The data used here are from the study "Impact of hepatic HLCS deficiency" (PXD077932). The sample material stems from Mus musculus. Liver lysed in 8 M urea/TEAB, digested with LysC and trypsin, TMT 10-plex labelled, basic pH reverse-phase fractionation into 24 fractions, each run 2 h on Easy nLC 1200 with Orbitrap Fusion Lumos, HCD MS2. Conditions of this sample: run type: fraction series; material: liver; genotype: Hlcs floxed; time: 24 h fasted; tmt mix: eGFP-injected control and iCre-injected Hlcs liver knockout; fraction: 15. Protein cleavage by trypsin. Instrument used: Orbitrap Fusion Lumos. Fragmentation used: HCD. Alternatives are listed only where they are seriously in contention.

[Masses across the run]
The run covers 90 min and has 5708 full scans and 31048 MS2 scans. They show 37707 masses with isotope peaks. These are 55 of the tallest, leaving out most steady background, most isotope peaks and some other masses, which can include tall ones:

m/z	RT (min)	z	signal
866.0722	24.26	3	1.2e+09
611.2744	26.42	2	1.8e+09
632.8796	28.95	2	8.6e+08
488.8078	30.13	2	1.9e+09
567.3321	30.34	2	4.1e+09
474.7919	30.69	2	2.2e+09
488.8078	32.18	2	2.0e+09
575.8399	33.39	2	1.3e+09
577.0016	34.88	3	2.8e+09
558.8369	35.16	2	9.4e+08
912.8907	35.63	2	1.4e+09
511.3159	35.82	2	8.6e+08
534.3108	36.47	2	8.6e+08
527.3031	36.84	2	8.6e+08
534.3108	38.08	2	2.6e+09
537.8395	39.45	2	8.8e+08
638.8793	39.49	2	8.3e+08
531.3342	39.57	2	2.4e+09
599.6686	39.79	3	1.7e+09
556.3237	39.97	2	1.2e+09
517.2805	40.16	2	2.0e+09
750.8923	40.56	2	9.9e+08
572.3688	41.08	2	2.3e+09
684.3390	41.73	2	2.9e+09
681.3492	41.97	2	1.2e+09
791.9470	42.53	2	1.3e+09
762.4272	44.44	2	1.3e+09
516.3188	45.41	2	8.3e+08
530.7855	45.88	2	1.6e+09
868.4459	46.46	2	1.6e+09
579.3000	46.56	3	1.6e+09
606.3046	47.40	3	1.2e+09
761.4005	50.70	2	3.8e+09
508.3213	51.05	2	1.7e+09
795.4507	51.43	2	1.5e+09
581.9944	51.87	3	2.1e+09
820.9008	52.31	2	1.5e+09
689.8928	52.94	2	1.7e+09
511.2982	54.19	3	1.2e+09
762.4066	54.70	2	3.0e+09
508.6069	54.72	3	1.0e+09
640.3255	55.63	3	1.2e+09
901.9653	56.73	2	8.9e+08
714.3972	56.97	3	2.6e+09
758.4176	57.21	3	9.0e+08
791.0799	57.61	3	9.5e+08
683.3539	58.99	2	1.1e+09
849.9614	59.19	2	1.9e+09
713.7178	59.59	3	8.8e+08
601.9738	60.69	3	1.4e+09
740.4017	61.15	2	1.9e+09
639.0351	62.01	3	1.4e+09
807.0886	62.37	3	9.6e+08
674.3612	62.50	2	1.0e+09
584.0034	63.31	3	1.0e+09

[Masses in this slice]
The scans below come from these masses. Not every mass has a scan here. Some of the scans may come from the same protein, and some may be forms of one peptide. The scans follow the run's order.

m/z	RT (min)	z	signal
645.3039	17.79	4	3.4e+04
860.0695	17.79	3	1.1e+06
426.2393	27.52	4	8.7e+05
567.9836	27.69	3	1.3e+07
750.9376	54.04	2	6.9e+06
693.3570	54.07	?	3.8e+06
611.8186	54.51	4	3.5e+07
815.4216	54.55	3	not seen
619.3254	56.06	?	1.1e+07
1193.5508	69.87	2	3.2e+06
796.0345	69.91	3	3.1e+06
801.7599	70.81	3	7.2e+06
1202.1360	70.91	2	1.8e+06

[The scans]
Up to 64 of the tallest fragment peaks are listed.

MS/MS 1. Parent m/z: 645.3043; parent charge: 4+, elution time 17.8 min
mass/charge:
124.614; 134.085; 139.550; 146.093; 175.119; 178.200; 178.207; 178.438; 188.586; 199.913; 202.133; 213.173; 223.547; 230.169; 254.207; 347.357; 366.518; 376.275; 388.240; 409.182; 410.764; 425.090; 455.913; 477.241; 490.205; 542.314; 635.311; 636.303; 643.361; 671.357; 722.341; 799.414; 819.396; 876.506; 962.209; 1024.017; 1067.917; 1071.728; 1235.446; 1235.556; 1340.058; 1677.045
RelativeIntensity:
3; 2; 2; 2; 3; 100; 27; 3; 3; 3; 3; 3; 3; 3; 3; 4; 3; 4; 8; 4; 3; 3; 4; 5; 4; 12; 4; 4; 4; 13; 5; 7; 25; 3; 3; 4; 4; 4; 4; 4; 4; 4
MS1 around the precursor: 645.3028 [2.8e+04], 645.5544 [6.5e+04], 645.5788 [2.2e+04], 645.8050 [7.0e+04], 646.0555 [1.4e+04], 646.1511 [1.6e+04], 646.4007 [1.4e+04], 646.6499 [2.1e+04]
Labelled peaks: y1 +R 175.119, y5 477.241, y7 +GT 635.311, y8 +S 722.341, y9 +P 819.396, y15 1235.556, b2 +[TMT6plex]-AS 388.240, b4 +PG 542.314, b5 +E 671.357, b6 +Q 799.414, a5 643.361, whole tag 230.169
Top hit: [TMT6plex]-ASPGEQGTGGGSQGGSGGTPSGTAGSSR
Match confidence: 0.90

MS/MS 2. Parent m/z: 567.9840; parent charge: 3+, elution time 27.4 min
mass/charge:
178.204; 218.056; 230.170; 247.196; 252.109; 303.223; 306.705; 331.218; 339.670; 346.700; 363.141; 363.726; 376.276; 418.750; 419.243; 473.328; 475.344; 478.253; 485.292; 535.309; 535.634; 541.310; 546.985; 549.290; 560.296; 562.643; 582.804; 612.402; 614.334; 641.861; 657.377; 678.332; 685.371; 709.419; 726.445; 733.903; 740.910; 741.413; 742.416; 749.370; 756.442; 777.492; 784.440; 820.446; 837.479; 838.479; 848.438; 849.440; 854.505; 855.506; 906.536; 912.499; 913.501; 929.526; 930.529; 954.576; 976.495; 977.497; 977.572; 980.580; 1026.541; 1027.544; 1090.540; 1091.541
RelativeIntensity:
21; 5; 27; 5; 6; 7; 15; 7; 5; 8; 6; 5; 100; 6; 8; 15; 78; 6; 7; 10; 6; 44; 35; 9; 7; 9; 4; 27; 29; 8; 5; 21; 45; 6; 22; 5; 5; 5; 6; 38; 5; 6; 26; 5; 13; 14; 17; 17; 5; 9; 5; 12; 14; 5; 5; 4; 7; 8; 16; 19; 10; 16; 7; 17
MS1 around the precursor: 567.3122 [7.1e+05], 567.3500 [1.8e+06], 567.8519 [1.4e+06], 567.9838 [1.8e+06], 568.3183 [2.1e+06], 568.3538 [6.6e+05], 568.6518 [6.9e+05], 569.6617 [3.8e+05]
Labelled peaks: y1 +K[TMT6plex] 376.276, y2 +V 475.344, y3 +H 612.402, y3(2+) 306.705, y4 +N 726.445, y4(2+) 363.726, y5 +Q 854.505, b1 +[TMT6plex]-T 331.218, b2 +M[Oxidation] 478.253, b3 +A 549.290, b4 +E 678.332, b5 +A 749.370, b6 +V 848.438, b7 +Q 976.495, b8 +N 1090.540, y4-NH3 709.419, y5-NH3 837.479, y5-NH3(2+) 419.243, b3-CH4SO 485.292, b4-CH4SO 614.334, b5-CH4SO 685.371, b6-CH4SO 784.440, b7-CH4SO 912.499, b8-CH4SO 1026.541, a1 303.223, a6 820.446, internal-NH 252.109, whole tag 230.170, y5-NH3 iso1 838.479, b6 iso1 849.440, b7 iso1 977.497
Top hit: [TMT6plex]-TM[Oxidation]AEAVQNHVK[TMT6plex]
Match confidence: 0.99

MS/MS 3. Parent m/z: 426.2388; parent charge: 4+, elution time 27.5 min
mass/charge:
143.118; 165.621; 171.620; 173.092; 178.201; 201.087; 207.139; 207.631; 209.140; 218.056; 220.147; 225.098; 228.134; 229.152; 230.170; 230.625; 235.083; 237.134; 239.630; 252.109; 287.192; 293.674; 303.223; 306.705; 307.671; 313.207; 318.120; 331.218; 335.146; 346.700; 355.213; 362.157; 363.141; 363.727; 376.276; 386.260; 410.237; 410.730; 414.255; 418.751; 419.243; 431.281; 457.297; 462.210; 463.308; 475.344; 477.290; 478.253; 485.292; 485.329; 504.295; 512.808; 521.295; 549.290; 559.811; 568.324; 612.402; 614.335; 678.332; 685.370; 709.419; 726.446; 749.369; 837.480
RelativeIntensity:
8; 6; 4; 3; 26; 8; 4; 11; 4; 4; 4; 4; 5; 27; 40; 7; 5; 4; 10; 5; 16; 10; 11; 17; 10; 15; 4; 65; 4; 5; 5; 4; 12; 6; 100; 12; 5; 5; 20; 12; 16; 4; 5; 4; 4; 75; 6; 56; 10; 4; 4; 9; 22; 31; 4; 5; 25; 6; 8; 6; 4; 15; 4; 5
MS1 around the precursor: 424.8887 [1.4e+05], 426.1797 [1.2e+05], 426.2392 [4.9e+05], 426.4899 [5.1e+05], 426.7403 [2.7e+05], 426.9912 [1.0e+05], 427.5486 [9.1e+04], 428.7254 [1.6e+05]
The same neutral mass as scan 2, in a different charge state and at about the same time. The peaks in common include that scan's b4, b5, y1, y2, y3, y3(2+), y4 and y4(2+).
Labelled peaks: y1 +K[TMT6plex] 376.276, y2 +V 475.344, y3 +H 612.402, y3(2+) 306.705, y4 +N 726.446, y4(2+) 363.727, y6(2+) +VQ 477.290, y7(2+) +A 512.808, b1 +[TMT6plex]-T 331.218, b2 +M[Oxidation] 478.253, b3 +A 549.290, b4 +E 678.332, b5 +A 749.369, y4-NH3 709.419, y4-NH3(2+) 355.213, y5-NH3 837.480, y5-NH3(2+) 419.243, y7-NH3(2+) 504.295, y8-H2O(2+) 568.324, b2-CH4SO 414.255, b3-CH4SO 485.292, b4-CH4SO 614.335, b5-CH4SO 685.370, a1 303.223, a3 521.295, p-CH4SO(4+) 410.237, internal-AE-CO 173.092, internal-AE 201.087, internal-HV-CO 209.140, internal-VQ 228.134, internal-HV 237.134, internal-NH 252.109, whole tag 230.170
Top hit: [TMT6plex]-TM[Oxidation]AEAVQNHVK[TMT6plex]
Match confidence: 0.99

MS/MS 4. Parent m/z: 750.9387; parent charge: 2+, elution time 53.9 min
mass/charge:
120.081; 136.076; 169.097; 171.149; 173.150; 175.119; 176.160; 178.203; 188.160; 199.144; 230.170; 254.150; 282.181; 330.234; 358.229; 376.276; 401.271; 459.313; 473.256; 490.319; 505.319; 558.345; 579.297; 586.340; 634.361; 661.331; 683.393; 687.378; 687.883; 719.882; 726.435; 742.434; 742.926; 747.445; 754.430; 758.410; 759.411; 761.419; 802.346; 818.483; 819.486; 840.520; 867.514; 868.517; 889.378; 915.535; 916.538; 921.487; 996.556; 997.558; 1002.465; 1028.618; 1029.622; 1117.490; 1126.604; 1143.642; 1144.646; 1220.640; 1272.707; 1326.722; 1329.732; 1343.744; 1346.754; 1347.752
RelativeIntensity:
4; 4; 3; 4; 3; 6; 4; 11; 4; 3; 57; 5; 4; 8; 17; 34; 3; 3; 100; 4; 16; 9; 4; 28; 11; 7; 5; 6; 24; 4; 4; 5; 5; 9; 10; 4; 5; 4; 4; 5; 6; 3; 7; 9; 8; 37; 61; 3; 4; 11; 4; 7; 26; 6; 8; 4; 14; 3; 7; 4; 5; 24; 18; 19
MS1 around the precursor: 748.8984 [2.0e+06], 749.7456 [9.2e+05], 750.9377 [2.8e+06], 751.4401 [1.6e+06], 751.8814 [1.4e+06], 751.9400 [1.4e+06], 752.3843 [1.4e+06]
Labelled peaks: y1 +K[TMT6plex] 376.276, y2 +E 505.319, y3 +E 634.361, y4 +L 747.445, y5 +A 818.483, y6 +P 915.535, y7 +L 1028.618, y8 +D 1143.642, b1 +[TMT6plex]-Q 358.229, b2 +D 473.256, b3 +L 586.340, b4 +P 683.393, b5 +A 754.430, b6 +L 867.514, b7 +E 996.556, a1 330.234, a3 558.345, a5 726.435, internal-PA 169.097, internal-LPA 282.181, whole tag 230.170
Top hit: [TMT6plex]-QDLPALEEK[TMT6plex]
Match confidence: 0.99

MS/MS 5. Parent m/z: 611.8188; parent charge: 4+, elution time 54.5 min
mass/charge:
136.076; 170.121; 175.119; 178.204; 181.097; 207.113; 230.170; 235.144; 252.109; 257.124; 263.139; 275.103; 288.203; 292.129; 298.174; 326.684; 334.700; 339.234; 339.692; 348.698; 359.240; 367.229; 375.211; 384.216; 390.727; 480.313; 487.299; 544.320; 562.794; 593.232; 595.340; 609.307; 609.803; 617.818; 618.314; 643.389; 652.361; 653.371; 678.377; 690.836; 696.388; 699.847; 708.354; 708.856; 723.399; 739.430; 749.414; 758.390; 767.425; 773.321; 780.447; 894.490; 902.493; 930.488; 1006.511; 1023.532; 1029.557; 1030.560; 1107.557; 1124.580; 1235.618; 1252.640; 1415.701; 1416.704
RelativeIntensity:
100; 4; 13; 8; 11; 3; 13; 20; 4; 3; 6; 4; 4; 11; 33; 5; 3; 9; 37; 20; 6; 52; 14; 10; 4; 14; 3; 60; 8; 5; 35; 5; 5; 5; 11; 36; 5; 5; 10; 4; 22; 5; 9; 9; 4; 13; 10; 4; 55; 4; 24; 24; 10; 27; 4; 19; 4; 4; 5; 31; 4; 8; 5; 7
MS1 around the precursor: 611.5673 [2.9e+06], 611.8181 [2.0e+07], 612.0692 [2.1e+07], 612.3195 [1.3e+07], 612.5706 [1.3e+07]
Labelled peaks: y1 +R 175.119, y2 +I 288.203, y3 +A 359.240, y4 +Q 487.299, y5 +G 544.320, y6 +V 643.389, y7 +H 780.447, y7(2+) 390.727, y8 +N 894.490, y9 +E 1023.532, y10 +T 1124.580, y10(2+) 562.794, y11 +Q 1252.640, y12 +Y 1415.701, y12(2+) 708.354, b1 +[TMT6plex]-H 367.229, b2 +I 480.313, b3 +D 595.340, b3(2+) 298.174, b4 +T 696.388, b4(2+) 348.698, b5 +A 767.425, b5(2+) 384.216, b6 +Y 930.488, b7 +V 1029.557, y9-NH3 1006.511, y10-NH3 1107.557, y11-NH3 1235.618, y11-H2O(2+) 617.818, y11-NH3(2+) 618.314, y12-NH3(2+) 699.847, b4-H2O 678.377, b4-H2O(2+) 339.692, b5-H2O 749.414, b5-H2O(2+) 375.211, a1 339.234, a5 739.430, a6 902.493, internal-YV-CO 235.144, internal-NH 252.109, internal-GQA 257.124, internal-YV 263.139, internal-YQ 292.129, Imm-Y 136.076, whole tag 230.170, y12(2+) iso1 708.856, b7 iso1 1030.560, y12 iso1 1416.704
Top hit: [TMT6plex]-HIDTAYVYQTENHVGQAIR
Match confidence: 0.99

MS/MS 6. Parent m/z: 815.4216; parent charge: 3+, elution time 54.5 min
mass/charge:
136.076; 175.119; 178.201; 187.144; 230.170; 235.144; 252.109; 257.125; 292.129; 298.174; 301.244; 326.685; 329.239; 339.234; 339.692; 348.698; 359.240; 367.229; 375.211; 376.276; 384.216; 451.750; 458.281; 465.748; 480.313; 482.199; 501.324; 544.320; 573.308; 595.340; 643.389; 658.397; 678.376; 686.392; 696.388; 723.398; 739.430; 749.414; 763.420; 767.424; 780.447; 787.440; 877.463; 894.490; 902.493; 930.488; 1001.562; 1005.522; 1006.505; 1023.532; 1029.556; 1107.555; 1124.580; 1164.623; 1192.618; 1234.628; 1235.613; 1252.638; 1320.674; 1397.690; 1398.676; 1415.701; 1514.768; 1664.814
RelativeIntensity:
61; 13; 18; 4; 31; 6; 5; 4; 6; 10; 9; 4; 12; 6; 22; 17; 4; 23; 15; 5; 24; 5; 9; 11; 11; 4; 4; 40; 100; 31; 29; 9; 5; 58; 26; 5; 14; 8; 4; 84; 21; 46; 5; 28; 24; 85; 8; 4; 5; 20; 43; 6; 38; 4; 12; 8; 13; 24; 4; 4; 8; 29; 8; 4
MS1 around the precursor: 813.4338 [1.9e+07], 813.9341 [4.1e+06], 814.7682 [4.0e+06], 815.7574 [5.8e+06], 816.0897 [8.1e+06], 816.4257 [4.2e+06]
The same neutral mass as scan 5, in a different charge state and at about the same time. The peaks in common include scan 5's y5, y6, y7, y8, y9, y10, y11 and y12.
Labelled peaks: y1 +R 175.119, y3 +AI 359.240, y5 +GQ 544.320, y6 +V 643.389, y7 +H 780.447, y8 +N 894.490, y9 +E 1023.532, y10 +T 1124.580, y11 +Q 1252.638, y12 +Y 1415.701, y13 +V 1514.768, b1 +[TMT6plex]-H 367.229, b2 +I 480.313, b3 +D 595.340, b3(2+) 298.174, b4 +T 696.388, b4(2+) 348.698, b5 +A 767.424, b5(2+) 384.216, b6 +Y 930.488, b6(2+) 465.748, b7 +V 1029.556, b8 +Y 1192.618, b9 +Q 1320.674, b12 +TEN 1664.814, y7-NH3 763.420, y8-NH3 877.463, y9-H2O 1005.522, y9-NH3 1006.505, y10-NH3 1107.555, y11-H2O 1234.628, y11-NH3 1235.613, y12-H2O 1397.690, y12-NH3 1398.676, b4-H2O 678.376, b4-H2O(2+) 339.692, b5-H2O 749.414, b5-H2O(2+) 375.211, a1 339.234, a5 739.430, a6 902.493, a7 1001.562, a8 1164.623, internal-NH 252.109, internal-GQA 257.125, internal-YQ 292.129, internal-TENH 482.199, Imm-Y 136.076, whole tag 230.170
Top hit: [TMT6plex]-HIDTAYVYQTENHVGQAIR
Match confidence: 0.99

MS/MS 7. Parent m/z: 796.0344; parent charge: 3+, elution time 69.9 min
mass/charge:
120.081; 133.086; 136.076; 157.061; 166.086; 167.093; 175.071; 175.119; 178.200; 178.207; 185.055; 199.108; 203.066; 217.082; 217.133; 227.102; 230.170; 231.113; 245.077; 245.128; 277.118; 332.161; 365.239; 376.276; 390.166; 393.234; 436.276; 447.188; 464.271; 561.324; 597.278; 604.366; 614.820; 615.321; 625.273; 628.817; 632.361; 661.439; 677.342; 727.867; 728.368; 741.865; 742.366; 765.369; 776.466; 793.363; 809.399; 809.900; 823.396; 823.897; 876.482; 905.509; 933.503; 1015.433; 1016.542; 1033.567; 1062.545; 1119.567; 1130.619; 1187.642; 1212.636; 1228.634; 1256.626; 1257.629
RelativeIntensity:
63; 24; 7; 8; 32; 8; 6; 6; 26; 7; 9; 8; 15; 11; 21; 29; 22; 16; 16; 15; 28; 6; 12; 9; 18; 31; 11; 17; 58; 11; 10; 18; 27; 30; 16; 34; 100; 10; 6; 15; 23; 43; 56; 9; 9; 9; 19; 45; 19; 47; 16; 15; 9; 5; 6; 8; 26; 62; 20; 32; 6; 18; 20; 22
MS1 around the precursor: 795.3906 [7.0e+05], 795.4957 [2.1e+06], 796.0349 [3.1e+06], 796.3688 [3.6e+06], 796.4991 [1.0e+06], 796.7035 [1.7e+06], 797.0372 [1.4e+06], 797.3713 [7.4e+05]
Labelled peaks: y1 +F 166.086, b1 +[TMT6plex]-Y 393.234, b2 +A 464.271, b3 +P 561.324, b4 +A 632.361, b6 +PF 876.482, b7 +G 933.503, b8 +E 1062.545, b9 +G 1119.567, b10 +H 1256.626, b10(2+) 628.817, b11(2+) +P 677.342, b12(2+) +E 741.865, b13(2+) +Y 823.396, y2-H2O 277.118, a1 365.239, a2 436.276, a4 604.366, a7 905.509, a10 1228.634, internal-SD-CO 175.071, internal-SD-H2O 185.055, internal-PE-CO 199.108, internal-SD 203.066, internal-DE-CO 217.082, internal-PF-CO 217.133, internal-PE 227.102, internal-DE 245.077, internal-PF 245.128, internal-PFS 332.161, internal-PEY 390.166, internal-PFSD 447.188, internal-PFGEGH 625.273, Imm-F 120.081, Imm-Y 136.076, whole tag 230.170, b12(2+) iso1 742.366, b10 iso1 1257.629
Top hit: [TMT6plex]-YAPAPFGEGHPEYPFSDEF
Match confidence: 0.99

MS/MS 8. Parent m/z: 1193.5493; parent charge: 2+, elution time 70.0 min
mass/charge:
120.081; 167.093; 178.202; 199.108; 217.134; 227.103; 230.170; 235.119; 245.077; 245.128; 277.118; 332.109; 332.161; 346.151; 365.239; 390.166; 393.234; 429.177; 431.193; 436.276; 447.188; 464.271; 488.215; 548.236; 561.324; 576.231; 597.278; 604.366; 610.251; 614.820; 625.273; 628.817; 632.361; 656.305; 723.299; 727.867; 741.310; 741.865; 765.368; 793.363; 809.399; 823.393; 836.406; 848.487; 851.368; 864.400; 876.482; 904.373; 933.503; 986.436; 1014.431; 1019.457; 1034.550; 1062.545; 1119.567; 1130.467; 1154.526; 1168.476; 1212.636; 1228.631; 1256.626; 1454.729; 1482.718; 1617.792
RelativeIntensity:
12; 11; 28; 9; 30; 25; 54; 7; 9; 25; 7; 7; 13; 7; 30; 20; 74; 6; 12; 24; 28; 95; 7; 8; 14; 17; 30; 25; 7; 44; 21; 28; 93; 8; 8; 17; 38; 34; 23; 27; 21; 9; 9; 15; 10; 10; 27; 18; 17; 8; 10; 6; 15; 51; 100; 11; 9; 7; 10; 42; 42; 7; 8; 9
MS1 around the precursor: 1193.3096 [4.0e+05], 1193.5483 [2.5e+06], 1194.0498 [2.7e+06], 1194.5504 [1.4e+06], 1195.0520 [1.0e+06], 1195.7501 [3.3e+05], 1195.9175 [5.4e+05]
The same neutral mass as scan 7, in a different charge state and at about the same time. Shared peaks include that scan's b6, b7, b8, b9, b10, b10(2+), b12(2+) and b13(2+).
Labelled peaks: y6 741.310, y7 +Y 904.373, y9 +PE 1130.467, b1 +[TMT6plex]-Y 393.234, b2 +A 464.271, b3 +P 561.324, b4 +A 632.361, b6 +PF 876.482, b7 +G 933.503, b8 +E 1062.545, b9 +G 1119.567, b10 +H 1256.626, b10(2+) 628.817, b12 +PE 1482.718, b12(2+) 741.865, b13(2+) +Y 823.393, y2-H2O 277.118, y6-H2O 723.299, a1 365.239, a2 436.276, a4 604.366, a6 848.487, a8 1034.550, a10 1228.631, a12 1454.729, internal-PE-CO 199.108, internal-PF-CO 217.134, internal-PE 227.103, internal-HP 235.119, internal-DE 245.077, internal-PF 245.128, internal-SDE 332.109, internal-PFS 332.161, internal-PEY 390.166, internal-PFGE 431.193, internal-PFSD 447.188, internal-PFGEG 488.215, internal-PFSDE 576.231, internal-PFGEGH 625.273, Imm-F 120.081, whole tag 230.170
Top hit: [TMT6plex]-YAPAPFGEGHPEYPFSDEF
Match confidence: 0.99

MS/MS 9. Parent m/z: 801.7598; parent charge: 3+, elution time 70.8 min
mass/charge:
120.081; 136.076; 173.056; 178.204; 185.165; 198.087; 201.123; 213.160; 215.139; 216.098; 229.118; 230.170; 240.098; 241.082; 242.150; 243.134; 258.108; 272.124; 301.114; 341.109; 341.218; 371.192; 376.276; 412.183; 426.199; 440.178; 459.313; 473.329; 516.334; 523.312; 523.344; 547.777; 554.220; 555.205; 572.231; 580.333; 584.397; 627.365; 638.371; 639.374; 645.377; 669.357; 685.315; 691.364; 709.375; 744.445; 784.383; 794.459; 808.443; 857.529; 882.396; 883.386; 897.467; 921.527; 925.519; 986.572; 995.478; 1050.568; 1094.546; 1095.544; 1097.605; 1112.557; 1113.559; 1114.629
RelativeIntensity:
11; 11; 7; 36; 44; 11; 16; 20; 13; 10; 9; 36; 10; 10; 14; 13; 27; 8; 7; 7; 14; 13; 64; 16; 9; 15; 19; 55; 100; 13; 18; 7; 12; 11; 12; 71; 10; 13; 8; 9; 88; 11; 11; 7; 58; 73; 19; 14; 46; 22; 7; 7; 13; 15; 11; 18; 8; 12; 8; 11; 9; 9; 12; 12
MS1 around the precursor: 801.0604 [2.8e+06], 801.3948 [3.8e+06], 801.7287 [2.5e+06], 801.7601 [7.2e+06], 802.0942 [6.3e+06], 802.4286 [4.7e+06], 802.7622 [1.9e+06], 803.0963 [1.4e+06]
Labelled peaks: y1 +K[TMT6plex] 376.276, y2 +M[Oxidation] 523.312, y3 +G 580.333, y4 +E 709.375, y5 +V 808.443, y6 +I 921.527, y7 +E 1050.568, b2 +VI 213.160, b3 +Q 341.218, b7 669.357, b8 +D 784.383, b9 +I 897.467, b11 +NT 1112.557, y2-CH4SO 459.313, y3-CH4SO 516.334, y4-CH4SO 645.377, y4-H2O 691.364, y5-CH4SO 744.445, y6-CH4SO 857.529, y7-CH4SO 986.572, y8-CH4SO 1114.629, b11-H2O 1094.546, a2 185.165, internal-DGV 272.124, internal-QGD 301.114, internal-LQE 371.192, whole tag 230.170, b11-H2O iso1 1095.544, b11 iso1 1113.559
Top hit: VIQGDGVDINTLQEIVEGM[Oxidation]K[TMT6plex]
Match confidence: 0.99

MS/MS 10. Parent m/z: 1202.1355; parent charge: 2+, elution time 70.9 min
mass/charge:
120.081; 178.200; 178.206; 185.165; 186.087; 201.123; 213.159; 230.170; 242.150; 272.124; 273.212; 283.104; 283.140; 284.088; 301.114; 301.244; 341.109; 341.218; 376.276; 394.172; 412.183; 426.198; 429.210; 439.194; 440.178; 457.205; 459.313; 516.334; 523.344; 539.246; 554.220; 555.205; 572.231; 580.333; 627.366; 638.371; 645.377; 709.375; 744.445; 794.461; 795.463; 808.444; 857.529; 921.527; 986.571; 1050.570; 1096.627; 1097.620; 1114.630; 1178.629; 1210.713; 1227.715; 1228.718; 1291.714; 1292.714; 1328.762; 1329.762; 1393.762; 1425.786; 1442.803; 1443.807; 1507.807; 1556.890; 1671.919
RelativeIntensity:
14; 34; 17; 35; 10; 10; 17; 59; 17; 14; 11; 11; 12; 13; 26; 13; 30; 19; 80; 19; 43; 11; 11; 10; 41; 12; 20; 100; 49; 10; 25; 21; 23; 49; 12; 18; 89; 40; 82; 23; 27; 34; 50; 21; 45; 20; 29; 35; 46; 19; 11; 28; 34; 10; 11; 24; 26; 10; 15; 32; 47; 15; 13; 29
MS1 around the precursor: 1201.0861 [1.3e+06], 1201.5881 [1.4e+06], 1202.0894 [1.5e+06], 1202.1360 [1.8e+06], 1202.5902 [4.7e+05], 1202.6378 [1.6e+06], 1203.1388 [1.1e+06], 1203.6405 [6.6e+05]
Same neutral mass as scan 9, in a different charge state and at about the same time. Shared peaks include that scan's b2, b3, y1, y3, y4, y5, y6 and y7.
Labelled peaks: y1 +K[TMT6plex] 376.276, y3 +GM[Oxidation] 580.333, y4 +E 709.375, y5 +V 808.444, y6 +I 921.527, y7 +E 1050.570, y8 +Q 1178.629, y9 +L 1291.714, b2 +VI 213.159, b3 +Q 341.218, y2-CH4SO 459.313, y3-CH4SO 516.334, y4-CH4SO 645.377, y5-CH4SO 744.445, y6-CH4SO 857.529, y7-CH4SO 986.571, y8-CH4SO 1114.630, y9-CH4SO 1227.715, y10-CH4SO 1328.762, y11-CH4SO 1442.803, a2 185.165, whole tag 230.170, y9-CH4SO iso1 1228.718, y9 iso1 1292.714, y10-CH4SO iso1 1329.762, y11-CH4SO iso1 1443.807
Top hit: VIQGDGVDINTLQEIVEGM[Oxidation]K[TMT6plex]
Match confidence: 0.99

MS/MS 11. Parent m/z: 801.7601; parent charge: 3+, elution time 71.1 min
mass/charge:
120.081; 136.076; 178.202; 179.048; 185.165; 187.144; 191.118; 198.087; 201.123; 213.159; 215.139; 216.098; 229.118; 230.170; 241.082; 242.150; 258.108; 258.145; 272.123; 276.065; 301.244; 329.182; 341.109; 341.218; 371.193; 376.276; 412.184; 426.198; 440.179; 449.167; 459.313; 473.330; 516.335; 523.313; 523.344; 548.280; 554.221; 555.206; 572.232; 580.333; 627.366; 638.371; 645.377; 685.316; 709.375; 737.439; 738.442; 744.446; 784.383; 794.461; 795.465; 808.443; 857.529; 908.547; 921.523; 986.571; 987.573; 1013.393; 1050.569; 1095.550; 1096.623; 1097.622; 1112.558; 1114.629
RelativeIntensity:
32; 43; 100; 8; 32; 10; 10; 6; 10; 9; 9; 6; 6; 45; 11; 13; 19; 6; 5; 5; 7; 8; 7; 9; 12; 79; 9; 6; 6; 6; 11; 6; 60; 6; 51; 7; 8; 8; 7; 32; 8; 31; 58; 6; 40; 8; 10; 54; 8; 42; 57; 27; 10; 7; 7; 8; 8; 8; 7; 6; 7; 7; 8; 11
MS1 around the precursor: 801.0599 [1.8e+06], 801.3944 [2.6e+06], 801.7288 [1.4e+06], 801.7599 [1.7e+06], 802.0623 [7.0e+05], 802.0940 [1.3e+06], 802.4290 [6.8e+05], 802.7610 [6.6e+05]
The same precursor as scan 9 and at about the same time. The peaks in common include that scan's b11, y1, y2, y3, y4, y5, y6 and y7.
Labelled peaks: y1 +K[TMT6plex] 376.276, y2 +M[Oxidation] 523.313, y3 +G 580.333, y4 +E 709.375, y5 +V 808.443, y6 +I 921.523, y7 +E 1050.569, b2 +VI 213.159, b3 +Q 341.218, b8 784.383, b11 +INT 1112.558, y2-CH4SO 459.313, y3-CH4SO 516.335, y4-CH4SO 645.377, y5-CH4SO 744.446, y6-CH4SO 857.529, y7-CH4SO 986.571, y8-CH4SO 1114.629, a2 185.165, internal-DGV 272.123, internal-INT 329.182, internal-LQE 371.193, whole tag 230.170, y7-CH4SO iso1 987.573
Top hit: VIQGDGVDINTLQEIVEGM[Oxidation]K[TMT6plex]
Match confidence: 0.99

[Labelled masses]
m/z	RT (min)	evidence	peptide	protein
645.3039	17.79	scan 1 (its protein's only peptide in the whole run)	[TMT6plex]-ASPGEQGTGGGSQGGSGGTPSGTAGSSR	Snrk (rests on one peptide)
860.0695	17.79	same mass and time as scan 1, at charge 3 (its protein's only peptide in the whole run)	[TMT6plex]-ASPGEQGTGGGSQGGSGGTPSGTAGSSR	Snrk (rests on one peptide)
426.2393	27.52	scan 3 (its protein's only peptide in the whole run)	[TMT6plex]-TM[Oxidation]AEAVQNHVK[TMT6plex]	Txnrd2 (rests on one peptide)
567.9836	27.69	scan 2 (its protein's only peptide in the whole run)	[TMT6plex]-TM[Oxidation]AEAVQNHVK[TMT6plex]	Txnrd2 (rests on one peptide)
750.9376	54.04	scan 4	[TMT6plex]-QDLPALEEK[TMT6plex]	Hspa4
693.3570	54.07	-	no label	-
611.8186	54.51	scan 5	[TMT6plex]-HIDTAYVYQTENHVGQAIR	Akr1c19
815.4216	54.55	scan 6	[TMT6plex]-HIDTAYVYQTENHVGQAIR	Akr1c19
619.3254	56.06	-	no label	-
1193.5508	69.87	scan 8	[TMT6plex]-YAPAPFGEGHPEYPFSDEF	Akr1c19
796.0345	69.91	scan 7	[TMT6plex]-YAPAPFGEGHPEYPFSDEF	Akr1c19
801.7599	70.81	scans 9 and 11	VIQGDGVDINTLQEIVEGM[Oxidation]K[TMT6plex]	Nampt
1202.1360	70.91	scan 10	VIQGDGVDINTLQEIVEGM[Oxidation]K[TMT6plex]	Nampt

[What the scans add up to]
- Scans 5, 6, 7 and 8: 2 peptides of Aldo-keto reductase family 1, member C19 (Akr1c19, G3X9Y6). These scans cover residues 48-66 and 305-323 of its 323 residues.